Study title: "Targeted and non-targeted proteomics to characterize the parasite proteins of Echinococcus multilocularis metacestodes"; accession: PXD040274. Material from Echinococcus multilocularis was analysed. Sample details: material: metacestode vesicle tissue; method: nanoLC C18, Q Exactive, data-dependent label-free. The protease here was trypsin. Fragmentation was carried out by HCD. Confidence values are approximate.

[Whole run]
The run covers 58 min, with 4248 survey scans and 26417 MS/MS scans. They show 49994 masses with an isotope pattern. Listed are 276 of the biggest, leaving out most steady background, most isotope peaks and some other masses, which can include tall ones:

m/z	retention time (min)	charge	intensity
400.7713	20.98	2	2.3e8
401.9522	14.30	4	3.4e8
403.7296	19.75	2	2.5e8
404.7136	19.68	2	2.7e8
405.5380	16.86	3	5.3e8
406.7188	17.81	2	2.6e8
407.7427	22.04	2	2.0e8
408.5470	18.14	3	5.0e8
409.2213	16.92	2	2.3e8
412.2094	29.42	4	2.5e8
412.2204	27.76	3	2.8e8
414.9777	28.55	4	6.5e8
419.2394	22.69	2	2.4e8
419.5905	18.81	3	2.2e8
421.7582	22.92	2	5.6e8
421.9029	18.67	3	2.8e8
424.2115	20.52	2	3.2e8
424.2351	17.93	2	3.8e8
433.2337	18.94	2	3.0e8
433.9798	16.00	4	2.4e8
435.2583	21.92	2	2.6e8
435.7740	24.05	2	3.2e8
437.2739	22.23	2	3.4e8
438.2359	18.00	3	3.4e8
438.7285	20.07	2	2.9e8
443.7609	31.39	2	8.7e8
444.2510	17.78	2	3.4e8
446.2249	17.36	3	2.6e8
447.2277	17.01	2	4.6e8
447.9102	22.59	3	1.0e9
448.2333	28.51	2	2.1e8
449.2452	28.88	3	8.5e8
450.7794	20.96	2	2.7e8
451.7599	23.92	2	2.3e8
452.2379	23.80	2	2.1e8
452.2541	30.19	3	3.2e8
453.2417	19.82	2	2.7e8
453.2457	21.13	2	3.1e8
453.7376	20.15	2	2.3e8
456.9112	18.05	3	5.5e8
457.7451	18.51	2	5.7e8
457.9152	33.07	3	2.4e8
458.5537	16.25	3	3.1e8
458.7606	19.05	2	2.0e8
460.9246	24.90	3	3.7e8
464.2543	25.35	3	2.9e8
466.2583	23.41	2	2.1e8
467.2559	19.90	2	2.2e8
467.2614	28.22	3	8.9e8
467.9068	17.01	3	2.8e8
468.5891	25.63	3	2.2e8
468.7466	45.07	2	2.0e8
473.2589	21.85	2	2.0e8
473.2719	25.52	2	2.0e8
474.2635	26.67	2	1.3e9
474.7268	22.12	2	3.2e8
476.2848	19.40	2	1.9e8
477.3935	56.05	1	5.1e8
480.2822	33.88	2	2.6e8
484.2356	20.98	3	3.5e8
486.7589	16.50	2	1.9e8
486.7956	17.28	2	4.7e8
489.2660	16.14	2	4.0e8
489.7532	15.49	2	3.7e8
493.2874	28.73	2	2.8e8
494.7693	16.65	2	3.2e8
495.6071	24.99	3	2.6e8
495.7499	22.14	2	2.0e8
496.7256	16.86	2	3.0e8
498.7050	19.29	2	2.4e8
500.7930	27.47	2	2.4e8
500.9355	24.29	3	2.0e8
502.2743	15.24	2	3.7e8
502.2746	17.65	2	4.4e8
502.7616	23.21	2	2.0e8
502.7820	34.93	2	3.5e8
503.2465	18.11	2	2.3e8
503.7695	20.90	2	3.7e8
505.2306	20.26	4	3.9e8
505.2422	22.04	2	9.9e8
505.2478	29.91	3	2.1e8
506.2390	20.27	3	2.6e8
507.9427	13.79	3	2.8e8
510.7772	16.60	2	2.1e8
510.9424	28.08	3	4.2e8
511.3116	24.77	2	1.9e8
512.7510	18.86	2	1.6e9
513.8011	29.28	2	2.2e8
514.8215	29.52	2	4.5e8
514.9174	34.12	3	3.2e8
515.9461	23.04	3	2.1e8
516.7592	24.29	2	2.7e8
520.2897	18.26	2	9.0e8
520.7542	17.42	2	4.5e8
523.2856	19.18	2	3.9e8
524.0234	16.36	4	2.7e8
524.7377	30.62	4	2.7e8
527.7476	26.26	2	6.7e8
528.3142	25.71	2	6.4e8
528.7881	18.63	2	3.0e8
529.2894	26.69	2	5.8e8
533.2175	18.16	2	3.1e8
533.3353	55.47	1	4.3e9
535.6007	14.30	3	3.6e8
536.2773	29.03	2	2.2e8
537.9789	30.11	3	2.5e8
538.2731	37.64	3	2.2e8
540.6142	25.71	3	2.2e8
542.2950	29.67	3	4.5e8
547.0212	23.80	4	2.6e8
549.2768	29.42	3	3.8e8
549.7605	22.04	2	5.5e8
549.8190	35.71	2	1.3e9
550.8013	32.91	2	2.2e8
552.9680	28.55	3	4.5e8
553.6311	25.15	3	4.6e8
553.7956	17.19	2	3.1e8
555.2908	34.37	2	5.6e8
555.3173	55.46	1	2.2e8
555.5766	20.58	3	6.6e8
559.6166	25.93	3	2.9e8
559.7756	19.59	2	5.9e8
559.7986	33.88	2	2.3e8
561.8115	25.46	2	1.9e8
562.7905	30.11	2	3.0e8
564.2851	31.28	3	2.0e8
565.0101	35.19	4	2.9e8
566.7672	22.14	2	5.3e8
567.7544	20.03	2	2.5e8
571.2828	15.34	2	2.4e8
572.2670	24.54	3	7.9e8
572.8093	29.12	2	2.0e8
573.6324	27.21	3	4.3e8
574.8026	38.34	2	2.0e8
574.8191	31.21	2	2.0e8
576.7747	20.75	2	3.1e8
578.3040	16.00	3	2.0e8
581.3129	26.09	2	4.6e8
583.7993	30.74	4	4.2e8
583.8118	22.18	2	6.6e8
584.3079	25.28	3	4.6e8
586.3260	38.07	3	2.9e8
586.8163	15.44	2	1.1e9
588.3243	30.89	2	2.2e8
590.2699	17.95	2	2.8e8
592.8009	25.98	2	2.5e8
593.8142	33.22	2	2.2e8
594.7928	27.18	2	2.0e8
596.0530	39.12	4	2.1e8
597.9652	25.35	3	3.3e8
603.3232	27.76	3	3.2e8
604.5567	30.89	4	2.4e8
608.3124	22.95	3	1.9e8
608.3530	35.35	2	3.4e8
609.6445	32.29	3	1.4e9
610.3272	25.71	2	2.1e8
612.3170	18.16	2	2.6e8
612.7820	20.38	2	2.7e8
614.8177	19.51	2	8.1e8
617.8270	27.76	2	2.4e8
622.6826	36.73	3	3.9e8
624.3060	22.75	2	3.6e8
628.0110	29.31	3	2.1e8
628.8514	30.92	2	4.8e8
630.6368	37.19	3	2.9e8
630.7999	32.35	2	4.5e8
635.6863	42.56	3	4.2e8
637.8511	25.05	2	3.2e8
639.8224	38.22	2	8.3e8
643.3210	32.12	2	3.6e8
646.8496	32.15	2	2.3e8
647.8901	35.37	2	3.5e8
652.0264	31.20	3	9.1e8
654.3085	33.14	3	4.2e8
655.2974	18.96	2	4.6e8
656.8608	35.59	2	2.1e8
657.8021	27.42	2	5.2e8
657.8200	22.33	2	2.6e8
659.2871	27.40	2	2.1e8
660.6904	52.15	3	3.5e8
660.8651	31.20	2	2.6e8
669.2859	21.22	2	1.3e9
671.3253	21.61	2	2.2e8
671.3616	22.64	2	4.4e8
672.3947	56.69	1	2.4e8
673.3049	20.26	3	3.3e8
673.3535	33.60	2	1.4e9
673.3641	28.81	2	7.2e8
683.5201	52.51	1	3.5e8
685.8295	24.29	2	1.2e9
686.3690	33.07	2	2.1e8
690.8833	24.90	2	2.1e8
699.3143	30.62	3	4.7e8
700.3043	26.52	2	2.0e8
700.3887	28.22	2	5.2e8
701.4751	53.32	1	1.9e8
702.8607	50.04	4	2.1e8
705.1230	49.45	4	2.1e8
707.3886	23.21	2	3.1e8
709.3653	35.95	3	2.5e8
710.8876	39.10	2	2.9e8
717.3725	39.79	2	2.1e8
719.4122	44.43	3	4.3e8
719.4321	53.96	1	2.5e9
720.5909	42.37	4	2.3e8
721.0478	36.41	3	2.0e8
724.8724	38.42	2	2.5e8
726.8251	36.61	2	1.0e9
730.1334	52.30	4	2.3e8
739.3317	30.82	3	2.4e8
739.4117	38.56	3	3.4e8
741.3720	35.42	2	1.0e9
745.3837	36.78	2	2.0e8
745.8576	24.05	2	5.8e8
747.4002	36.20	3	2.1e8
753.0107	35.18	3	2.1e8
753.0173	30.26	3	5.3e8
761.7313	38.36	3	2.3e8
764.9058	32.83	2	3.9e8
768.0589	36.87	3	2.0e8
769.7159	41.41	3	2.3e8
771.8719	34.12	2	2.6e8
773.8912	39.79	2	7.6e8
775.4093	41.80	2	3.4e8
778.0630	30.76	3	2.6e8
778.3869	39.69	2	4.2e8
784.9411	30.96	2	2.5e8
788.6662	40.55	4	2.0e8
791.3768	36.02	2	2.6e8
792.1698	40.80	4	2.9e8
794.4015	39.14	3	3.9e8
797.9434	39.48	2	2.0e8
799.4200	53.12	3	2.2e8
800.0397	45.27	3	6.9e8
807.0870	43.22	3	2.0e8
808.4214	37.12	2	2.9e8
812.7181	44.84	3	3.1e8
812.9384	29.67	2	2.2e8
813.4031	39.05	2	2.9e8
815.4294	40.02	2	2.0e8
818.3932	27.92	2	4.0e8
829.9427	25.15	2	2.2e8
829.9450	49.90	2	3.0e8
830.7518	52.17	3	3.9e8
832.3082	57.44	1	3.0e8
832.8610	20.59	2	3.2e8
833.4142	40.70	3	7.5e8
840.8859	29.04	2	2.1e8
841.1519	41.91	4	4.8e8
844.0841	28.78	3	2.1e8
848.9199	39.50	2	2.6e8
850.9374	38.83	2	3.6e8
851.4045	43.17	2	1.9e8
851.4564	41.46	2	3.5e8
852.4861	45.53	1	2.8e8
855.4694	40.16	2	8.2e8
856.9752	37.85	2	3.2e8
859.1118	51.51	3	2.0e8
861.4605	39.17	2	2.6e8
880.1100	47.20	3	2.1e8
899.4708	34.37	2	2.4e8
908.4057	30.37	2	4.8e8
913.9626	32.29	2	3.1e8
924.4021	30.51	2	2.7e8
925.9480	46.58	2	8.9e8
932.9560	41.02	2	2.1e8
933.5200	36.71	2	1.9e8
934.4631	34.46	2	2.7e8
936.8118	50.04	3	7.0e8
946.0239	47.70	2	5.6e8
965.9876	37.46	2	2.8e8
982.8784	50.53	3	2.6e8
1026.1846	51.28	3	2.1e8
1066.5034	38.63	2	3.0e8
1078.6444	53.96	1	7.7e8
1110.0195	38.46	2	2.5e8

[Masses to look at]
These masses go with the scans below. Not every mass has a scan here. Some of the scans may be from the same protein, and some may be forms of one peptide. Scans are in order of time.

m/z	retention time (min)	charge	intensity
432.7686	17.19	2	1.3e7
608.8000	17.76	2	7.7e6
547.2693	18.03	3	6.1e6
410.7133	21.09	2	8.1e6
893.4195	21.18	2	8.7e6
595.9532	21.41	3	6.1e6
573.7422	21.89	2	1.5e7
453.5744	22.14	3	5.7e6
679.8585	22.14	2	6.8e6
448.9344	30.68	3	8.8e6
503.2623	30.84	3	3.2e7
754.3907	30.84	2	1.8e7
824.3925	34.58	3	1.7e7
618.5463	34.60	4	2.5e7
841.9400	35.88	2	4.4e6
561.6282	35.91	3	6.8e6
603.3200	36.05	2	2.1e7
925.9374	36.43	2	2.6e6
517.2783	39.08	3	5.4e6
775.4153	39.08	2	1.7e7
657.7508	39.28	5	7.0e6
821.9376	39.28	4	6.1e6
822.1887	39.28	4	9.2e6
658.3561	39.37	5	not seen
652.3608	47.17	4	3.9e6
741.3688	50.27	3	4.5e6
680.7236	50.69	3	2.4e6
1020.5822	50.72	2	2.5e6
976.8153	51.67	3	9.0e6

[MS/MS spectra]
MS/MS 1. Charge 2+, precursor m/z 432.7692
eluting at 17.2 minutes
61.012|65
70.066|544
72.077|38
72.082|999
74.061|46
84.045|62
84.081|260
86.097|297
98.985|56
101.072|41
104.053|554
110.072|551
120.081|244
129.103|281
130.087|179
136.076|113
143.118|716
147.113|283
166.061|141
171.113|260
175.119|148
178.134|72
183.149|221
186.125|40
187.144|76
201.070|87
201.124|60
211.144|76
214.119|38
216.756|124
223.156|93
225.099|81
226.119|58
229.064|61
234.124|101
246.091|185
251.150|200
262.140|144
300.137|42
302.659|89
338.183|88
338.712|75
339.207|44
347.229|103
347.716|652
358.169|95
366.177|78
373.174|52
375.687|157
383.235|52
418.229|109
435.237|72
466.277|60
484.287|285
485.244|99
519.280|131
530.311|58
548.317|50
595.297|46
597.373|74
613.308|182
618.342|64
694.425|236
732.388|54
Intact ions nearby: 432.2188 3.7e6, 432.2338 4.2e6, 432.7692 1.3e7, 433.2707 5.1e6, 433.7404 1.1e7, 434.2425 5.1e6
Candidate sequences:
1. VAPLHSLK	99%
Peak labels: 70.066 immonium P, 72.082 immonium V, 84.081 immonium K-NH3, 86.097 immonium L/I, 110.072 immonium H, 129.103 y1-H2O, 130.087 y1-NH3, 143.118 a2, 147.113 y1, 171.113 b2, 183.149 internal PL-CO, 201.124 internal SL, 211.144 internal PL, 223.156 internal LH-CO, 225.099 internal HS, 251.150 internal LH, 338.183 internal LHS, 338.712 y6-H2O^2+, 347.229 y3, 347.716 y6^2+, 383.235 y7^2+, 435.237 internal PLHS, 466.277 y4-H2O, 484.287 y4, 548.317 internal PLHSL, 597.373 y5, 694.425 y6

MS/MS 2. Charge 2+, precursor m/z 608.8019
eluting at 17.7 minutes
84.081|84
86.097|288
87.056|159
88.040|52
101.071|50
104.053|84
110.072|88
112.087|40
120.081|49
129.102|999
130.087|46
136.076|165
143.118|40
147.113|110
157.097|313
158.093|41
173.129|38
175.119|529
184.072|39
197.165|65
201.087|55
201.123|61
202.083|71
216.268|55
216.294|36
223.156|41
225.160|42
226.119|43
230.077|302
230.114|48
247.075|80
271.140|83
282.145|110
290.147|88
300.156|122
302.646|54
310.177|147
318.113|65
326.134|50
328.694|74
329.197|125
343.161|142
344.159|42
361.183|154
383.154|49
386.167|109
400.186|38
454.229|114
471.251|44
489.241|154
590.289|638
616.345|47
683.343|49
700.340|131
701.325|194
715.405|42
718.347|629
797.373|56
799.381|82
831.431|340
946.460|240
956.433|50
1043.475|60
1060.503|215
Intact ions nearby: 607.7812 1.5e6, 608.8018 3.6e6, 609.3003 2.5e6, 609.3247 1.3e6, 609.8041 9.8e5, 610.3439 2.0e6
Candidate sequences:
1. GVNDLQTQADR	99%
Peak labels: 86.097 immonium L/I, 87.056 immonium N, 88.040 immonium D, 101.071 immonium Q, 112.087 immonium R-NH3, 129.102 a2, 157.097 b2, 158.093 y1-NH3, 175.119 y1, 202.083 internal ND-CO, 230.077 internal ND, 230.114 internal QT, 271.140 b3, 290.147 y2, 343.161 internal NDL, 344.159 y3-NH3, 361.183 y3, 386.167 b4, 489.241 y4, 590.289 y5, 700.340 y6-H2O, 701.325 y6-NH3, 718.347 y6, 831.431 y7, 946.460 y8, 1043.475 y9-NH3, 1060.503 y9

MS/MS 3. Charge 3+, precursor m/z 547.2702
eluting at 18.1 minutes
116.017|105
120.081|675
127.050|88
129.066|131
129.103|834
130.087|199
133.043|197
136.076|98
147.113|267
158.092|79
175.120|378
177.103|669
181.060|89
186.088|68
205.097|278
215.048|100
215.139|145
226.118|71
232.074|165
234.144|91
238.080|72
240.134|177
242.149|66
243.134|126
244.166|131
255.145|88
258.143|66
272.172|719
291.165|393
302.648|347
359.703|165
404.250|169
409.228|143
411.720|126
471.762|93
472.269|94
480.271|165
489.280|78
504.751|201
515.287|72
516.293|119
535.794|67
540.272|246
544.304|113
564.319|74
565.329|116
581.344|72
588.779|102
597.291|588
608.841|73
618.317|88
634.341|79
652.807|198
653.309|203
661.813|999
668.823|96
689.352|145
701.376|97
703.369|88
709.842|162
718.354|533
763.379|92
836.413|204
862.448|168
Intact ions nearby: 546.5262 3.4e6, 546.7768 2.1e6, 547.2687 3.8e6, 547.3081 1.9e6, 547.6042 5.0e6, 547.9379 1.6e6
Candidate sequences:
1. GFIENAGEQERHPR	99%
Peak labels: 120.081 immonium F, 129.066 internal AG, 158.092 y1-NH3, 175.120 y1, 177.103 a2, 186.088 internal NA, 205.097 b2, 215.139 internal IE-CO, 243.134 internal IE, 255.145 y2-NH3, 272.172 y2, 409.228 y3, 411.720 y6^2+, 504.751 y8^2+, 540.272 y9^2+, 565.329 y4, 588.779 y10-NH3^2+, 597.291 y10^2+, 652.807 y11-H2O^2+, 653.309 y11-H2O^2+ 13C, 661.813 y11^2+, 709.842 y12-NH3^2+, 718.354 y12^2+

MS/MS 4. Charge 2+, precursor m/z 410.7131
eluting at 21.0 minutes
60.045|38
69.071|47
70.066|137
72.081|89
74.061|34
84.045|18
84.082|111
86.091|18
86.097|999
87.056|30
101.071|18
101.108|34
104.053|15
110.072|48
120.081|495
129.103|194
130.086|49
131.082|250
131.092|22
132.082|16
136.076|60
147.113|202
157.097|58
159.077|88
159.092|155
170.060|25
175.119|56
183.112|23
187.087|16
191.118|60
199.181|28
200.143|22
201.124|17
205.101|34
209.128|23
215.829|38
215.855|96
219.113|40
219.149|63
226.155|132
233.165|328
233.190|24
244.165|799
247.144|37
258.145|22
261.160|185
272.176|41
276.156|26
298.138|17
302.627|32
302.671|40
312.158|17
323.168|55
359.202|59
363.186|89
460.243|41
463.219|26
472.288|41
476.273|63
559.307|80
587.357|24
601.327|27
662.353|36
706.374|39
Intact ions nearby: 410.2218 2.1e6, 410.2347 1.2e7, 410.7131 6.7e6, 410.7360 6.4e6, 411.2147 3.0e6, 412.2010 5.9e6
Candidate sequences:
1. SAWLSEK	99%
Peak labels: 60.045 a1, 84.045 immonium E-H2O, 84.082 immonium K-NH3, 86.097 immonium L/I, 101.108 immonium K, 129.103 y1-H2O, 130.086 y1-NH3, 131.082 a2, 147.113 y1, 159.077 b2, 159.092 immonium W, 258.145 y2-H2O, 276.156 y2, 323.168 y5-NH3^2+, 363.186 y3, 476.273 y4, 662.353 y5

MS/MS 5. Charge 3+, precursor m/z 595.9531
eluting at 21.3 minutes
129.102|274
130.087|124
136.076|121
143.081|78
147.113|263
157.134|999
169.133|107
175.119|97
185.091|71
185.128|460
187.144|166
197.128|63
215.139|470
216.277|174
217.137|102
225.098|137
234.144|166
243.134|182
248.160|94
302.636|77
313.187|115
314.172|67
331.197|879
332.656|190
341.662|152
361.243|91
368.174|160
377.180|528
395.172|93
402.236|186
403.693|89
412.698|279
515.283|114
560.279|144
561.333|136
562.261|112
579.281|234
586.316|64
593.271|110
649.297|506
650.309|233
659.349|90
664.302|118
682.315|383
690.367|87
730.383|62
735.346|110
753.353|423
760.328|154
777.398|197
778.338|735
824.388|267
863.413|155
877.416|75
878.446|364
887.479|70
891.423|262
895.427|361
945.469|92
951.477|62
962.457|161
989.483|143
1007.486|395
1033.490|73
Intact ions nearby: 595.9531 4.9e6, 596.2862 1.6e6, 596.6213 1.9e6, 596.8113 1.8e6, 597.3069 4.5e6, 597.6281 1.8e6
Candidate sequences:
1. SHSTPTAAAAIESC[Carbamidomethyl]APSK	99%
Peak labels: 129.102 y1-H2O, 130.087 y1-NH3, 143.081 internal AA, 147.113 y1, 157.134 internal AI-CO, 185.091 internal PS, 185.128 internal AI, 215.139 internal IE-CO, 225.098 b2, 234.144 y2, 243.134 internal IE, 313.187 y3-H2O, 314.172 y3-NH3, 331.197 y3, 332.656 b7-H2O^2+, 341.662 b7^2+, 368.174 b8-H2O^2+, 377.180 b8^2+, 402.236 y4, 403.693 b9-H2O^2+, 412.698 b9^2+, 560.279 b12-H2O^2+, 562.261 y5, 579.281 y12-H2O^2+, 593.271 b6-H2O, 649.297 y6, 664.302 b7-H2O, 682.315 b7, 735.346 b8-H2O, 753.353 b8, 760.328 y7-H2O, 778.338 y7, 824.388 b9, 877.416 b10-H2O, 891.423 y8, 895.427 b10, 962.457 y9, 1033.490 y10

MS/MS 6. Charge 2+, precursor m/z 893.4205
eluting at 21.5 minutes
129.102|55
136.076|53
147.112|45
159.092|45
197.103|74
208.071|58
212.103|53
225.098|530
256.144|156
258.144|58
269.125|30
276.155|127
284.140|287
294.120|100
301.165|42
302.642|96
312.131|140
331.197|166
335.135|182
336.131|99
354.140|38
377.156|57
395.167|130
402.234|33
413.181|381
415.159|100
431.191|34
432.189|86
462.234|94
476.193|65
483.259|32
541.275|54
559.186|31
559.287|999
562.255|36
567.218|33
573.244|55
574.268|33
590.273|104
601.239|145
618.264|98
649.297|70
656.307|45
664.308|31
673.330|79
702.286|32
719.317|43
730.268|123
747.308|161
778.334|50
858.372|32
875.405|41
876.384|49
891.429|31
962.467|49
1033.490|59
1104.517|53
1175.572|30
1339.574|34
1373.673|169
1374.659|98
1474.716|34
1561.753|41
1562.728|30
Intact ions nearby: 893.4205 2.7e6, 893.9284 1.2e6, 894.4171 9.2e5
Same neutral mass as scan 5, in a different charge state and at about the same time. Recurring here: scan 5's y1, y3, y4, y6, y7, y8, y9 and y10.
Candidate sequences:
1. SHSTPTAAAAIESC[Carbamidomethyl]APSK	90%
Peak labels: 129.102 y1-H2O, 147.112 y1, 197.103 a2, 225.098 b2, 284.140 a3, 294.120 b3-H2O, 312.131 b3, 331.197 y3, 395.167 b4-H2O, 402.234 y4, 413.181 b4, 483.259 internal PTAAAA, 649.297 y6, 664.308 b7-H2O, 719.317 b15-H2O^2+, 778.334 y7, 891.429 y8, 962.467 y9, 1033.490 y10, 1175.572 y12, 1373.673 y14, 1474.716 y15, 1561.753 y16

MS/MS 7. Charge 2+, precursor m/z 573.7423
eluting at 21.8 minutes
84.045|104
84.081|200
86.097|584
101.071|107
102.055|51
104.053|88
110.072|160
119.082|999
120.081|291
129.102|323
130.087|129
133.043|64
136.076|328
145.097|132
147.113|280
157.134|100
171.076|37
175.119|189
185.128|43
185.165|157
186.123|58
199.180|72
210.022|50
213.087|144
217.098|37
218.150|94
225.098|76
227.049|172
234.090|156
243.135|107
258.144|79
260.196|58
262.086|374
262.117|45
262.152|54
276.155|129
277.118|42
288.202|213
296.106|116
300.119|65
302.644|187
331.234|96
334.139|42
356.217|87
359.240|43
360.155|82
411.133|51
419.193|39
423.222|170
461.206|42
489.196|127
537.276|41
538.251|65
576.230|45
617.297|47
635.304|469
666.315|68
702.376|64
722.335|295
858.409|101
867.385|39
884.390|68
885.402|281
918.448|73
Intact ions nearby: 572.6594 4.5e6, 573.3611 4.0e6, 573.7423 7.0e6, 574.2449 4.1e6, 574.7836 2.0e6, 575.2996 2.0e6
Candidate sequences:
1. TC[Carbamidomethyl]YSPDFEK	99%
Peak labels: 84.045 immonium E-H2O, 84.081 immonium K-NH3, 102.055 immonium E, 120.081 immonium F, 129.102 y1-H2O, 130.087 y1-NH3, 133.043 immonium C(cam), 136.076 immonium Y, 147.113 y1, 234.090 a2, 258.144 y2-H2O, 262.086 b2, 276.155 y2, 300.119 internal SPD, 360.155 internal PDF, 411.133 internal C[Carbamidomethyl]YS, 423.222 y3, 489.196 internal PDFE, 538.251 y4, 617.297 y5-H2O, 635.304 y5, 722.335 y6, 867.385 y7-H2O, 885.402 y7

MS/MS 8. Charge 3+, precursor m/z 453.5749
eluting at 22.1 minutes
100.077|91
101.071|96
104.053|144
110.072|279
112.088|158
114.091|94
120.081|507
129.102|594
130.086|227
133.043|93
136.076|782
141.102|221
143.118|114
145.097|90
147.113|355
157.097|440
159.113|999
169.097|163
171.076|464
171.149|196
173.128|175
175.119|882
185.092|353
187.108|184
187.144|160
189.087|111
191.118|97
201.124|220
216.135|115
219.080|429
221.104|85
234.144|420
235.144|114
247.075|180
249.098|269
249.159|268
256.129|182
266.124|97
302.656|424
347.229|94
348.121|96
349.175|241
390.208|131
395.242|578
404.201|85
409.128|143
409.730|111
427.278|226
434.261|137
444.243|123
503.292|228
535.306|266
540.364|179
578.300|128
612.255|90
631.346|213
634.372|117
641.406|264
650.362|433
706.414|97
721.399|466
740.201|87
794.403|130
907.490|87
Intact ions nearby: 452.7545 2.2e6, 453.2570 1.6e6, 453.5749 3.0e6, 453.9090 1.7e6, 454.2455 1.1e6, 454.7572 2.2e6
Candidate sequences:
1. SVQHC[Carbamidomethyl]IVTSLSK	99%
Peak labels: 101.071 immonium Q, 110.072 immonium H, 129.102 y1-H2O, 130.086 y1-NH3, 133.043 immonium C(cam), 147.113 y1, 159.113 a2, 169.097 b2-H2O, 187.108 b2, 216.135 y2-H2O, 234.144 y2, 347.229 y3, 434.261 y4, 535.306 y5, 578.300 y10-NH3^2+, 612.255 b5, 634.372 y6, 907.490 y8

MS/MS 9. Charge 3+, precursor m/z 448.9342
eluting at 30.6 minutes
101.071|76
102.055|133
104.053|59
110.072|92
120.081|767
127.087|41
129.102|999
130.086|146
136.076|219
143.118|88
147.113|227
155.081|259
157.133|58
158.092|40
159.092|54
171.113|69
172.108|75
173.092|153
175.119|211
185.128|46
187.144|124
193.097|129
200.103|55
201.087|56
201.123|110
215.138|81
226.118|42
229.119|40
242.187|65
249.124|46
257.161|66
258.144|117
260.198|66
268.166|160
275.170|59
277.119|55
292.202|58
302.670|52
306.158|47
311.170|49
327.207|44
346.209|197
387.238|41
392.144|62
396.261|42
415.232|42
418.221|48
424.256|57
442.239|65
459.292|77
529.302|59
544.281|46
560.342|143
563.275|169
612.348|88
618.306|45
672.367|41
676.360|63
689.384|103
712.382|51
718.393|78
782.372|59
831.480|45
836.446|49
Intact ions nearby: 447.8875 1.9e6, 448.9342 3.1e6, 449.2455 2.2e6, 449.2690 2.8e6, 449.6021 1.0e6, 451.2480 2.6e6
Candidate sequences:
1. LKPGLFETLAQK	99%
Peak labels: 101.071 immonium Q, 102.055 immonium E, 120.081 immonium F, 129.102 y1-H2O, 130.086 y1-NH3, 147.113 y1, 242.187 b2, 257.161 y2-H2O, 258.144 y2-NH3, 268.166 internal PGL, 275.170 y2, 346.209 y3, 396.261 b4, 415.232 internal PGLF, 459.292 y4, 544.281 internal PGLFE, 560.342 y5, 689.384 y6, 836.446 y7

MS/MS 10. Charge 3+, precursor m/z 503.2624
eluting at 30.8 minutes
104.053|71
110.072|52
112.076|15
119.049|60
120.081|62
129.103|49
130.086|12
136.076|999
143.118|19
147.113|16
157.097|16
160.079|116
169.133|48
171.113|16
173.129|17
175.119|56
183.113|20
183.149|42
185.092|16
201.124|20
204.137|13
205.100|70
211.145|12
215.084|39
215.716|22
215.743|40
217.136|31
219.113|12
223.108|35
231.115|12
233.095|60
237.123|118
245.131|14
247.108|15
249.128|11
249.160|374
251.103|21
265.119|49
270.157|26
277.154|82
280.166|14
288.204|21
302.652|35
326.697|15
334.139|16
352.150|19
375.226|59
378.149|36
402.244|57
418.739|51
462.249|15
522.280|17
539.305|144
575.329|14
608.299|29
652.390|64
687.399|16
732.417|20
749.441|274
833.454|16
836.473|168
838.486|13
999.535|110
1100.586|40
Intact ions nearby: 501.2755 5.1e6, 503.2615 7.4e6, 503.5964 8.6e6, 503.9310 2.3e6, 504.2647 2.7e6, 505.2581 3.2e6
Candidate sequences:
1. YLMTYSPLHNIR	99%
Peak labels: 104.053 immonium M, 110.072 immonium H, 136.076 immonium Y, 157.097 internal SP-CO, 175.119 y1, 183.149 internal PL-CO, 185.092 internal SP, 205.100 internal MT-CO, 211.145 internal PL, 215.084 internal MT-H2O, 217.136 internal LM-CO, 223.108 internal YS-CO, 233.095 internal MT, 237.123 internal TY-CO, 245.131 internal LM, 247.108 internal TY-H2O, 249.160 a2, 251.103 internal YS, 265.119 internal TY, 270.157 y4^2+, 277.154 b2, 288.204 y2, 326.697 y5^2+, 334.139 internal TYS-H2O, 352.150 internal TYS, 375.226 y6^2+, 402.244 y3, 418.739 y7^2+, 522.280 y4-NH3, 539.305 y4, 575.329 internal PLHNI, 652.390 y5, 732.417 y6-NH3, 749.441 y6, 836.473 y7, 999.535 y8, 1100.586 y9

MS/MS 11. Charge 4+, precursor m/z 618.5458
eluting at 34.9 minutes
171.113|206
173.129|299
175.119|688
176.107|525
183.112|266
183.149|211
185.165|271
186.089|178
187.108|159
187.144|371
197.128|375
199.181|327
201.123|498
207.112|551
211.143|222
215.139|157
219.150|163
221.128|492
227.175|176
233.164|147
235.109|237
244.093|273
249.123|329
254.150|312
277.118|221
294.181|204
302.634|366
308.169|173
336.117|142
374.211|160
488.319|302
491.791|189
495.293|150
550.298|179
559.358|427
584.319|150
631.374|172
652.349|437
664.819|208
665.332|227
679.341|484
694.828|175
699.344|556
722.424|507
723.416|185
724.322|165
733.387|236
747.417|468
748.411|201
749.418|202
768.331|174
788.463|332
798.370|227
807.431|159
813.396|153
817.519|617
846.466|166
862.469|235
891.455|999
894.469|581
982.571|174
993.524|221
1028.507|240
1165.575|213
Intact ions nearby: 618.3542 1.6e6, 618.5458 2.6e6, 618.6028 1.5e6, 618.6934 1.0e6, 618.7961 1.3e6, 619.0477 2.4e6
Candidate sequences:
1. FTIGHAWQSDYGDVSKEEVFR	99%
Peak labels: 175.119 y1, 221.128 a2, 249.123 b2, 308.169 internal IGH, 336.117 internal DYG, 550.298 y4, 664.819 y11^2+, 679.341 y5, 807.431 y6, 813.396 b7, 894.469 y7, 993.524 y8, 1028.507 b9, 1165.575 y10

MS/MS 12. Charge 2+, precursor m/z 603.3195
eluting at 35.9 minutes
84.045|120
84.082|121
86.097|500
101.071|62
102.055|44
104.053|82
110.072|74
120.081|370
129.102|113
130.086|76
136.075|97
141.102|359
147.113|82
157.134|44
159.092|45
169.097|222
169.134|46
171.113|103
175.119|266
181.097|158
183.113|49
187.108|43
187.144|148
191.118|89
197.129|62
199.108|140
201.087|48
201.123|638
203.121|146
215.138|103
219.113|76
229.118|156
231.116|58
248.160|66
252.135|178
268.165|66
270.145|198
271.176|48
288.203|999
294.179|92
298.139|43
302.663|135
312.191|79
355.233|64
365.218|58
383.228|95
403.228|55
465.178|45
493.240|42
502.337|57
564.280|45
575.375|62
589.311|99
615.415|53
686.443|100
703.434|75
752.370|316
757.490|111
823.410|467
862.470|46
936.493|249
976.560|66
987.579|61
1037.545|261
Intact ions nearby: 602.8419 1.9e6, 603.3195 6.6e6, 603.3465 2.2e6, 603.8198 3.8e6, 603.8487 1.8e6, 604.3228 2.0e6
Candidate sequences:
1. APTLAYWDIR	99%
Peak labels: 86.097 immonium L/I, 136.075 immonium Y, 141.102 a2, 159.092 immonium W, 169.097 b2, 171.113 internal PT-CO, 175.119 y1, 181.097 internal PT-H2O, 187.144 internal TL-CO, 197.129 internal TL-H2O, 199.108 internal PT, 201.123 internal DI-CO, 215.138 internal TL, 229.118 internal DI, 252.135 b3-H2O, 270.145 b3, 271.176 y2-NH3, 288.203 y2, 294.179 internal PTL-H2O, 312.191 internal PTL, 355.233 a4, 365.218 b4-H2O, 383.228 b4, 403.228 y3, 465.178 internal YWD, 589.311 y4, 752.370 y5, 823.410 y6, 936.493 y7, 1037.545 y8
Apparently also in the isolation window: FATEAAITILR [z=2] - 219.113 b2, 502.337 y4, 615.415 y5, 757.490 y7, 987.579 y9

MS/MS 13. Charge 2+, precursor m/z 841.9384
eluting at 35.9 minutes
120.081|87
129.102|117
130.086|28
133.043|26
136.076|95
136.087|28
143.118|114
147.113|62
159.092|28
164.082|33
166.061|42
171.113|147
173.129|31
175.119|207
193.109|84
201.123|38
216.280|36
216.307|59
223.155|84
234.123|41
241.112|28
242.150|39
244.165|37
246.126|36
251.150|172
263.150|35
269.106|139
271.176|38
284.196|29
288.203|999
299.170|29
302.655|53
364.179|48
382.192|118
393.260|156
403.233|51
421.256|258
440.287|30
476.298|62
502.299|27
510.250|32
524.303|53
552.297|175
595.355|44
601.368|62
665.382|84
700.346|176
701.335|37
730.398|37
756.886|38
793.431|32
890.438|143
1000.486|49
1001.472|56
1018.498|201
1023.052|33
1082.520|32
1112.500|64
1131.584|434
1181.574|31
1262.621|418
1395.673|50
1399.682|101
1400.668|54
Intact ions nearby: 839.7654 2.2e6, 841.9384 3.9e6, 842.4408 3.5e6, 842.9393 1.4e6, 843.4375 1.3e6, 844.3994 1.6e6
Candidate sequences:
1. AVLHMLQC[Carbamidomethyl]EVVDLR	99%
Peak labels: 133.043 immonium C(cam), 143.118 a2, 171.113 b2, 175.119 y1, 223.155 internal LH-CO, 241.112 internal HM-CO, 242.150 internal LQ, 251.150 internal LH, 269.106 internal HM, 271.176 y2-NH3, 284.196 b3, 288.203 y2, 382.192 internal LHM, 393.260 a4, 403.233 y3, 421.256 b4, 502.299 y4, 510.250 internal HMLQ, 524.303 a5, 552.297 b5, 601.368 y5, 665.382 b6, 700.346 y11^2+, 756.886 y12^2+, 793.431 b7, 890.438 y7, 1000.486 y8-H2O, 1001.472 y8-NH3, 1018.498 y8, 1082.520 b9, 1131.584 y9, 1181.574 b10, 1262.621 y10, 1395.673 b12, 1399.682 y11

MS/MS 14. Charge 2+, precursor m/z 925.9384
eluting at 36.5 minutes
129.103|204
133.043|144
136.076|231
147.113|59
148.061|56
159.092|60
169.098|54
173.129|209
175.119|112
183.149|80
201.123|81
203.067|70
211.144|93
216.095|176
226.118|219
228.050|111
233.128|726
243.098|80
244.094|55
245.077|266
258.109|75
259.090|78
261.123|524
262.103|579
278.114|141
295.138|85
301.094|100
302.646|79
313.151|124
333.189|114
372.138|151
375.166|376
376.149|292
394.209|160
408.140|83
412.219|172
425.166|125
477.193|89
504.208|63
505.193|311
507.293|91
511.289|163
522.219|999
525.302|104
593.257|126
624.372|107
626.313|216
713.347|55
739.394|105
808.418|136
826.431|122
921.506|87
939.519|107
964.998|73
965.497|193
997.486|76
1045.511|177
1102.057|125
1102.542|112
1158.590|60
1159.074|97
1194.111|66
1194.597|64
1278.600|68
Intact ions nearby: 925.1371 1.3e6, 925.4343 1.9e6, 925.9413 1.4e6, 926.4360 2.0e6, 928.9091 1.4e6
Candidate sequences:
1. IPQSVVDSLC[Carbamidomethyl]ASAPYNE at M+1	99%
Peak labels: 133.043 immonium C(cam), 136.076 immonium Y, 148.061 y1, 183.149 a2, 211.144 b2, 244.094 y2-H2O, 245.077 y2-NH3, 262.103 y2, 295.138 internal PQS-H2O, 313.151 internal PQS, 375.166 internal PYN, 408.140 y3-NH3, 412.219 internal PQSV, 425.166 y3, 504.208 y4-H2O, 505.193 y4-NH3, 507.293 b5-H2O, 511.289 internal PQSVV, 522.219 y4, 525.302 b5, 593.257 y5, 624.372 b6, 626.313 internal PQSVVD, 739.394 b7, 808.418 b8-H2O, 826.431 b8, 921.506 b9-H2O, 939.519 b9

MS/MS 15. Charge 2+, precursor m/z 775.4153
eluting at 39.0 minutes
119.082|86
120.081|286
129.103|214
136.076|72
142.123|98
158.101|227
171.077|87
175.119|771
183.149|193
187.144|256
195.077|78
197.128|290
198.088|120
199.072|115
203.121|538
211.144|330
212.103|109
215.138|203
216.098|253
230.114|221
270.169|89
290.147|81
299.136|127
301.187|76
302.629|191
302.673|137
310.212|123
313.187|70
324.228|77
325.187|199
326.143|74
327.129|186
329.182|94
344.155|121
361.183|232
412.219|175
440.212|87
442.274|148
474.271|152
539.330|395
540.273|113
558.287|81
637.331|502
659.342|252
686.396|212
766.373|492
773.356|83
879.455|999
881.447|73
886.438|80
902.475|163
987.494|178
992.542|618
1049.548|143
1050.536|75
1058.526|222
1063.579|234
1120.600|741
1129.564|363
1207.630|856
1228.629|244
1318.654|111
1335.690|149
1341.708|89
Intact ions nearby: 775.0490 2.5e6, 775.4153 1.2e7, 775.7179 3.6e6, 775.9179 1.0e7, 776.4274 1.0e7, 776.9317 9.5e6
Candidate sequences:
1. LTQSGAILEYIADR	99%
Peak labels: 136.076 immonium Y, 175.119 y1, 187.144 a2, 197.128 b2-H2O, 198.088 internal QS-H2O, 212.103 internal TQ-H2O, 215.138 b2, 216.098 internal QS, 230.114 internal TQ, 290.147 y2, 325.187 b3-H2O, 329.182 internal SGAI, 344.155 y3-NH3, 361.183 y3, 412.219 b4-H2O, 474.271 y4, 540.273 b6-H2O, 558.287 b6, 637.331 y5, 659.342 y12-H2O^2+, 766.373 y6, 879.455 y7, 992.542 y8, 1063.579 y9, 1120.600 y10, 1207.630 y11, 1318.654 y12-NH3, 1335.690 y12
Apparently also in the isolation window: MVPSKPM[Oxidation]C[Carbamidomethyl]VEVFSEFPPLGR [z=3] - 539.330 y5, 686.396 y6, 902.475 y8, 1049.548 y9

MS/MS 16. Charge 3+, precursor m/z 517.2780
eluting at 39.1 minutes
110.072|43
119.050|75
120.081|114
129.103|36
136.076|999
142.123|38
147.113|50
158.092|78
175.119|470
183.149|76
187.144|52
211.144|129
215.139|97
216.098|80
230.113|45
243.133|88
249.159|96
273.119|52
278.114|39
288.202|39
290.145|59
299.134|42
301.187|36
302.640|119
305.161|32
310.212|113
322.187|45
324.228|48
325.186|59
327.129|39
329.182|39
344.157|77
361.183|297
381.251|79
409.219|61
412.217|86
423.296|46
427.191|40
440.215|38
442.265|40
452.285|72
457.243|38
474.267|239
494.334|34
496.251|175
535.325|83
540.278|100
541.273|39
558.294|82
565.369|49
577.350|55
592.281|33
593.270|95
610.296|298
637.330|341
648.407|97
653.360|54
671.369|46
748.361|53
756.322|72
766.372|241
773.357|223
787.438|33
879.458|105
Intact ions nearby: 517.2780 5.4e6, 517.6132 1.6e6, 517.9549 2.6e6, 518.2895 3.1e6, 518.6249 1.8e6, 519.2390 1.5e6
The same neutral mass as scan 15, at another charge and at about the same time. Recurring here: that scan's b2, y1, y2, y3, y4, y5, y6 and y7.
Candidate sequences:
1. LTQSGAILEYIADR	99%
Peak labels: 136.076 immonium Y, 158.092 y1-NH3, 175.119 y1, 187.144 a2, 215.139 b2, 216.098 internal QS, 230.113 internal TQ, 243.133 internal LE, 273.119 y2-NH3, 290.145 y2, 325.186 b3-H2O, 329.182 internal SGAI, 344.157 y3-NH3, 361.183 y3, 412.217 b4-H2O, 457.243 y4-NH3, 474.267 y4, 540.278 b6-H2O, 637.330 y5, 653.360 b7-H2O, 671.369 b7, 748.361 y6-H2O, 766.372 y6, 879.458 y7
Apparently also in the isolation window: LPIVAATIYNSSFR [z=3] - 211.144 b2, 322.187 y2, 324.228 b3, 409.219 y3, 423.296 b4, 494.334 b5, 496.251 y4, 565.369 b6, 610.296 y5, 773.357 y6

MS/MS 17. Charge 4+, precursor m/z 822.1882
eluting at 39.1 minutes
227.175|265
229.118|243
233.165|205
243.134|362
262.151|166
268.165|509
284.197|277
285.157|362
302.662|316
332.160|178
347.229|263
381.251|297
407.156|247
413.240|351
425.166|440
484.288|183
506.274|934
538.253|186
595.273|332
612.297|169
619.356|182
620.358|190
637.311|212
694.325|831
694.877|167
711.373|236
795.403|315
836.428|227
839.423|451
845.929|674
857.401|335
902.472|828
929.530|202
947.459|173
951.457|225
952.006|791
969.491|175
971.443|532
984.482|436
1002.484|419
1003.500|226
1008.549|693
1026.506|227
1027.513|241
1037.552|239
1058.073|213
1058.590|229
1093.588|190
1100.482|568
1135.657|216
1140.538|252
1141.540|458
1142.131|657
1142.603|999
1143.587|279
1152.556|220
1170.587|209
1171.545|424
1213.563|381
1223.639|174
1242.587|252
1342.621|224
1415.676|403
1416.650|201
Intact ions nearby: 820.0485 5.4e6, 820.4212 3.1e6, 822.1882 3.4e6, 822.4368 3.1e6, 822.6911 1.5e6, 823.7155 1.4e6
Candidate sequences:
1. QPSELGVQYPAVLVLTSDHDDRVAPLHSLK at M+1	90%
Peak labels: 268.165 internal PAV, 284.197 internal AVL, 285.157 a3, 332.160 internal YPA, 347.229 y3, 381.251 internal PAVL, 425.166 b4-NH3, 484.288 y4, 538.253 b5-NH3, 595.273 b6-NH3, 612.297 b6, 711.373 b7, 795.403 y14^2+, 839.423 b8, 845.929 y15^2+, 902.472 y16^2+, 952.006 y17^2+, 984.482 b9-H2O, 1002.484 b9, 1008.549 y18^2+, 1058.073 y19^2+, 1093.588 y20^2+, 1135.657 y10, 1142.131 y21^2+, 1152.556 b11-H2O, 1170.587 b11, 1223.639 y22^2+

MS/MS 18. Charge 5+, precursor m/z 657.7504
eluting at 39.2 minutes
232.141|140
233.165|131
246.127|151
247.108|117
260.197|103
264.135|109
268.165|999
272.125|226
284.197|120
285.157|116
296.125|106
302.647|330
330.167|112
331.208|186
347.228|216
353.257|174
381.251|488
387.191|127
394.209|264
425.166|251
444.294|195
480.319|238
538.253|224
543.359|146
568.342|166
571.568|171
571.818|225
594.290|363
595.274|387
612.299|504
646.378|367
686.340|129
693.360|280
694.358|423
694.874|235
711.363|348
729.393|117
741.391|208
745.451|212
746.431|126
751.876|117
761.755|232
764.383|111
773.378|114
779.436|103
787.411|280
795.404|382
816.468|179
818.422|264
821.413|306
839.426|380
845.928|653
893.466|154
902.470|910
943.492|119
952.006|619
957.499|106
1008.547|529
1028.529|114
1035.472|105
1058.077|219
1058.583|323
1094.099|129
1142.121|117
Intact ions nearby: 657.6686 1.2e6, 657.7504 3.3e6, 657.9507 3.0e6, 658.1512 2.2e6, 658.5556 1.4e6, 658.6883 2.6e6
Candidate sequences:
1. QPSELGVQYPAVLVLTSDHDDRVAPLHSLK	99%
Peak labels: 260.197 y2, 268.165 internal PAV, 284.197 internal AVL, 285.157 a3, 296.125 b3-NH3, 330.167 internal SEL, 347.228 y3, 381.251 internal PAVL, 425.166 b4-NH3, 480.319 internal PAVLV, 538.253 b5-NH3, 594.290 b6-H2O, 595.274 b6-NH3, 612.299 b6, 693.360 b7-H2O, 711.363 b7, 729.393 y20^3+, 761.755 y21^3+, 795.404 y14^2+, 821.413 b8-H2O, 839.426 b8, 845.928 y15^2+, 893.466 y16-H2O^2+, 902.470 y16^2+, 943.492 y17-NH3^2+, 952.006 y17^2+, 1008.547 y18^2+, 1058.077 y19^2+, 1058.583 y19^2+ 13C, 1142.121 y21^2+

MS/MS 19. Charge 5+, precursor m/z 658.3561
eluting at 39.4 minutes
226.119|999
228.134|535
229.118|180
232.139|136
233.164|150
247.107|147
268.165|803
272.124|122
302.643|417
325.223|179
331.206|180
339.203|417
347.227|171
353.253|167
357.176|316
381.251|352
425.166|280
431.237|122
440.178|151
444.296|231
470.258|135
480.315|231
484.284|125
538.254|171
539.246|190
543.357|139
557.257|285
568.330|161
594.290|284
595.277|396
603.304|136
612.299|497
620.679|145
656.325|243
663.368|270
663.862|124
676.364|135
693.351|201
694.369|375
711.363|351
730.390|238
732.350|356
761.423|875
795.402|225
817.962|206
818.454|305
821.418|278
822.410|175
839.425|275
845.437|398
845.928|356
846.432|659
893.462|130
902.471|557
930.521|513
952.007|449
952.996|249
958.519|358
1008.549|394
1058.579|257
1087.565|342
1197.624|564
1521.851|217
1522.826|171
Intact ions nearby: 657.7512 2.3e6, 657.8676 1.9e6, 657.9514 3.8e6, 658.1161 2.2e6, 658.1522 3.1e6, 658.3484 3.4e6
Candidate sequences:
1. QPSELGVQYPAVLVLTSDHDDRVAPLHSLK at M+3	90%
Peak labels: 226.119 b2, 268.165 internal PAV, 339.203 y6-NH3^2+, 347.227 y3, 381.251 internal PAVL, 425.166 b4-NH3, 480.315 internal PAVLV, 484.284 y4, 538.254 b5-NH3, 568.330 y10^2+, 594.290 b6-H2O, 595.277 b6-NH3, 612.299 b6, 693.351 b7-H2O, 694.369 y12^2+, 711.363 b7, 795.402 y14^2+, 821.418 b8-H2O, 822.410 b8-NH3, 839.425 b8, 845.928 y15^2+, 846.432 y15^2+ 13C, 893.462 y16-H2O^2+, 902.471 y16^2+, 952.007 y17^2+, 1008.549 y18^2+

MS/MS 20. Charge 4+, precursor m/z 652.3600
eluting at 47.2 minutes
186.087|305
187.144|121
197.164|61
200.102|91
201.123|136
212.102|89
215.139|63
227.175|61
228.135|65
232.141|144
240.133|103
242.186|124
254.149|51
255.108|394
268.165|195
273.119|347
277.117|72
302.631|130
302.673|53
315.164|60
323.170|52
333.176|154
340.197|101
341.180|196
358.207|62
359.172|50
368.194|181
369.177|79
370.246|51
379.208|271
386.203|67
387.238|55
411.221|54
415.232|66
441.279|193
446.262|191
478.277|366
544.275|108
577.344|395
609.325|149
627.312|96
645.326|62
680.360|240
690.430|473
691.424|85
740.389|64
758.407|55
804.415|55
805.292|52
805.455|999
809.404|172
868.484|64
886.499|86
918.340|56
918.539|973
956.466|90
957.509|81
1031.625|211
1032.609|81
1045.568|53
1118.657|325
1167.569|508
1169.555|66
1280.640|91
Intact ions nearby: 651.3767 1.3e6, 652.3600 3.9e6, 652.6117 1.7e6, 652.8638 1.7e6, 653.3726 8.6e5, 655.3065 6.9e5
Candidate sequences:
1. LKPGLFETLAQKLPNFEAYLGEK	99%
Peak labels: 242.186 b2, 315.164 y3-H2O, 333.176 y3, 446.262 y4, 609.325 y5, 680.360 y6, 804.415 y14^2+, 809.404 y7, 868.484 b8-H2O, 886.499 b8, 956.466 y8, 1167.569 y10, 1280.640 y11

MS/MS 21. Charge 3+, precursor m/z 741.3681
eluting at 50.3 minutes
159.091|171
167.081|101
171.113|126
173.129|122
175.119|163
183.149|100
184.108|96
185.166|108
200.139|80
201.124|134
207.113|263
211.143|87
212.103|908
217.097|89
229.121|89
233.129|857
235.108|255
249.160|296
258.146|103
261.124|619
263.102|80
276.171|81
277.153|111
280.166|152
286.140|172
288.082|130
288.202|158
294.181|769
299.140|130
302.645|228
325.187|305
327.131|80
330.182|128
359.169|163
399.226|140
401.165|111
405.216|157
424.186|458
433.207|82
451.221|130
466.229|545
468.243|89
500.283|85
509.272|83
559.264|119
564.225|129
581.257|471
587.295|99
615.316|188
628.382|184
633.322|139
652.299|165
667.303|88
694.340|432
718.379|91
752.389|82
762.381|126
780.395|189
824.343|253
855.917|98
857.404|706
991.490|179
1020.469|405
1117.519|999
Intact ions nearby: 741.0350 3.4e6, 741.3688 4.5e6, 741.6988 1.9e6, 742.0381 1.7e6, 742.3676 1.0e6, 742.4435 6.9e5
Candidate sequences:
1. FSLGLDFPNLPYYIDGDFK at M+1	99%
Peak labels: 171.113 internal LG, 173.129 internal SL-CO, 183.149 internal LP-CO, 184.108 internal PN-CO, 201.124 internal SL, 207.113 a2, 211.143 internal LP, 212.103 internal PN, 217.097 b2-H2O, 229.121 internal LD, 233.129 internal PY-CO, 235.108 b2, 258.146 internal SLG, 261.124 internal PY, 263.102 internal DF, 276.171 y2-H2O, 277.153 y2-NH3, 286.140 internal GLD, 288.082 internal DGD, 294.181 y2, 299.140 internal YY-CO, 325.187 internal PNL, 327.131 internal YY, 330.182 b3-H2O, 359.169 internal FPN, 399.226 internal LGLD, 401.165 internal IDGD, 405.216 b4, 424.186 internal PYY, 433.207 internal GLDF, 466.229 y4, 500.283 b5-H2O, 559.264 y9^2+, 564.225 y5-NH3, 581.257 y5, 615.316 b6-H2O, 633.322 b6, 652.299 internal PYYID, 694.340 y6, 762.381 b7-H2O, 780.395 b7, 857.404 y7, 991.490 b9, 1020.469 y8, 1117.519 y9

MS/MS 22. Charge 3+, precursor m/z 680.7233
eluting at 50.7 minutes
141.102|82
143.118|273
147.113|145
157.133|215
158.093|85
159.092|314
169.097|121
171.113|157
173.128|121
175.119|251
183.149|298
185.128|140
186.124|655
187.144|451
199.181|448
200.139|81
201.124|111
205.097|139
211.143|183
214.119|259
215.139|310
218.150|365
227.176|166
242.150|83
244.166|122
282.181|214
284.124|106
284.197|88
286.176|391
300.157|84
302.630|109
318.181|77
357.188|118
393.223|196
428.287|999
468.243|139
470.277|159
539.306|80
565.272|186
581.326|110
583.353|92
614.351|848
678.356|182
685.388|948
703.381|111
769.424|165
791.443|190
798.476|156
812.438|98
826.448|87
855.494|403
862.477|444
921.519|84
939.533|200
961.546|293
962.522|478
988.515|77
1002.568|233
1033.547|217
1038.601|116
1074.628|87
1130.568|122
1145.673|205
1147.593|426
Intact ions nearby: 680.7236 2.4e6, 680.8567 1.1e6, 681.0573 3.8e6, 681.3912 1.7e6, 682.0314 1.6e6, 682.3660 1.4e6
Candidate sequences:
1. LIWGLEGLGVFGLAGEPIAK	99%
Peak labels: 147.113 y1, 159.092 immonium W, 199.181 a2, 200.139 y2-H2O, 201.124 y2-NH3, 218.150 y2, 227.176 b2, 242.150 internal GLA, 282.181 internal PIA, 284.124 internal GEP, 300.157 internal GLE, 318.181 internal FGL, 428.287 y4, 470.277 b4, 614.351 y6, 685.388 y7, 769.424 b7, 798.476 y8, 855.494 y9, 921.519 b9-H2O, 939.533 b9, 1002.568 y10, 1038.601 b10

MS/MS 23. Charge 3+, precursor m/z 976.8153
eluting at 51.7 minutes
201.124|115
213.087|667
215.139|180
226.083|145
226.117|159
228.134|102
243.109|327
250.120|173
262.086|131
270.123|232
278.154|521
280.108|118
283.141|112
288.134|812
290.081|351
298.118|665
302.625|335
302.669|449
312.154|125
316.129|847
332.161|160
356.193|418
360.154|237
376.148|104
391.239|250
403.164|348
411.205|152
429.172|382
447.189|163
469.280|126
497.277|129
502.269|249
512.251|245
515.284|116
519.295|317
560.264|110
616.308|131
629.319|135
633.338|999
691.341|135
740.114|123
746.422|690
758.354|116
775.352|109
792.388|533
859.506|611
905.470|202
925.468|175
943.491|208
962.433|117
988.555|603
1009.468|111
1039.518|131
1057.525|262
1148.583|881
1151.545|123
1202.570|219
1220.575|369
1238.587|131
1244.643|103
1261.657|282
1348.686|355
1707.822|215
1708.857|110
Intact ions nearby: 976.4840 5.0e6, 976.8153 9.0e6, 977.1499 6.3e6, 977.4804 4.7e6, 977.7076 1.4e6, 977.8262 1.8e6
Candidate sequences:
1. EWLTGDKINYPDFSLC[Carbamidomethyl]ELLNQLMK at M+1	99%
Peak labels: 201.124 internal SL, 213.087 internal PD, 215.139 internal LT, 228.134 internal IN, 243.109 internal NQ, 262.086 internal C[Carbamidomethyl]E-CO, 278.154 y2, 288.134 a2, 290.081 internal C[Carbamidomethyl]E, 298.118 b2-H2O, 316.129 b2, 356.193 internal LNQ, 360.154 internal PDF, 376.148 internal YPD, 391.239 y3, 403.164 internal LC[Carbamidomethyl]E, 411.205 b3-H2O, 447.189 internal PDFS, 469.280 internal LLNQ, 502.269 y4-NH3, 512.251 b4-H2O, 519.295 y4, 616.308 y5-NH3, 633.338 y5, 746.422 y6, 859.506 y7, 925.468 b8-H2O, 943.491 b8, 988.555 y8, 1039.518 b9-H2O, 1057.525 b9, 1148.583 y9, 1202.570 b10-H2O, 1220.575 b10, 1244.643 y10-NH3, 1261.657 y10, 1348.686 y11, 1707.822 y14

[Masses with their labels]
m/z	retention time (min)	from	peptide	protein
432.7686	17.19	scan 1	VAPLHSLK	Prolyl endopeptidase (A0A068YA74)
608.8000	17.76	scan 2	GVNDLQTQADR	3'(2'),5'-bisphosphate nucleotidase 1 (A0A068Y375)
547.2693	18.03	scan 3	GFIENAGEQERHPR	3'(2'),5'-bisphosphate nucleotidase 1 (A0A068Y375)
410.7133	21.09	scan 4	SAWLSEK	EMGST1
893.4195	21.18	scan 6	SHSTPTAAAAIESC[Carbamidomethyl]APSK	3'(2'),5'-bisphosphate nucleotidase 1 (A0A068Y375)
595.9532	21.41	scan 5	SHSTPTAAAAIESC[Carbamidomethyl]APSK	3'(2'),5'-bisphosphate nucleotidase 1 (A0A068Y375)
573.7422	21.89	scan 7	TC[Carbamidomethyl]YSPDFEK	EMGST1
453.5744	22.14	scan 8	SVQHC[Carbamidomethyl]IVTSLSK	3'(2'),5'-bisphosphate nucleotidase 1 (A0A068Y375)
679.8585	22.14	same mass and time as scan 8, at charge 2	SVQHC[Carbamidomethyl]IVTSLSK	3'(2'),5'-bisphosphate nucleotidase 1 (A0A068Y375)
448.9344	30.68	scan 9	LKPGLFETLAQK	EMGST1
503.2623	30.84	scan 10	YLMTYSPLHNIR	Prolyl endopeptidase (A0A068YA74)
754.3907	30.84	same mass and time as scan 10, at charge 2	YLMTYSPLHNIR	Prolyl endopeptidase (A0A068YA74)
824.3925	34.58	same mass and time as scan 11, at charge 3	FTIGHAWQSDYGDVSKEEVFR	Prolyl endopeptidase (A0A068YA74)
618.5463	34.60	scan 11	FTIGHAWQSDYGDVSKEEVFR	Prolyl endopeptidase (A0A068YA74)
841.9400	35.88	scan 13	AVLHMLQC[Carbamidomethyl]EVVDLR	EMGST1
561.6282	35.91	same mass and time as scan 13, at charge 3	AVLHMLQC[Carbamidomethyl]EVVDLR	EMGST1
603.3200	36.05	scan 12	APTLAYWDIR	EMGST1
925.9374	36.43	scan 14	IPQSVVDSLC[Carbamidomethyl]ASAPYNE at M+1	3'(2'),5'-bisphosphate nucleotidase 1 (A0A068Y375)
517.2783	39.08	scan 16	LTQSGAILEYIADR	EMGST1
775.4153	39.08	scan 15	LTQSGAILEYIADR	EMGST1
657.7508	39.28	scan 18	QPSELGVQYPAVLVLTSDHDDRVAPLHSLK	Prolyl endopeptidase (A0A068YA74)
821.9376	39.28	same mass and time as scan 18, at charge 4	QPSELGVQYPAVLVLTSDHDDRVAPLHSLK	Prolyl endopeptidase (A0A068YA74)
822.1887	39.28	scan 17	QPSELGVQYPAVLVLTSDHDDRVAPLHSLK at M+1	Prolyl endopeptidase (A0A068YA74)
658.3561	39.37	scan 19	QPSELGVQYPAVLVLTSDHDDRVAPLHSLK at M+3	Prolyl endopeptidase (A0A068YA74)
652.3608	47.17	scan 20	LKPGLFETLAQKLPNFEAYLGEK	EMGST1
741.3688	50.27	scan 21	FSLGLDFPNLPYYIDGDFK at M+1	EMGST1
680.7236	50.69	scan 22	LIWGLEGLGVFGLAGEPIAK	3'(2'),5'-bisphosphate nucleotidase 1 (A0A068Y375)
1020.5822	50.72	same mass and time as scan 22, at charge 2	LIWGLEGLGVFGLAGEPIAK	3'(2'),5'-bisphosphate nucleotidase 1 (A0A068Y375)
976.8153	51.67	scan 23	EWLTGDKINYPDFSLC[Carbamidomethyl]ELLNQLMK at M+1	EMGST1

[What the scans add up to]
- Scans 1, 10, 11, 17, 18 and 19: 4 peptides of Prolyl endopeptidase (A0A068YA74). These scans cover residues 588-650 of its 710 residues.
- Scans 2, 3, 5, 6, 8, 14 and 22: 6 peptides of 3'(2'),5'-bisphosphate nucleotidase 1 (A0A068Y375). These scans cover residues 39-61, 158-171, 179-198, 219-236 and 322-338 of its 338 residues.
- Scans 4, 7, 9, 12, 13, 15, 16, 20, 21 and 23: 9 peptides of glutathione transferase (EMGST1, Q27653). These scans cover residues 2-11, 44-83, 95-108 and 114-169 of its 219 residues.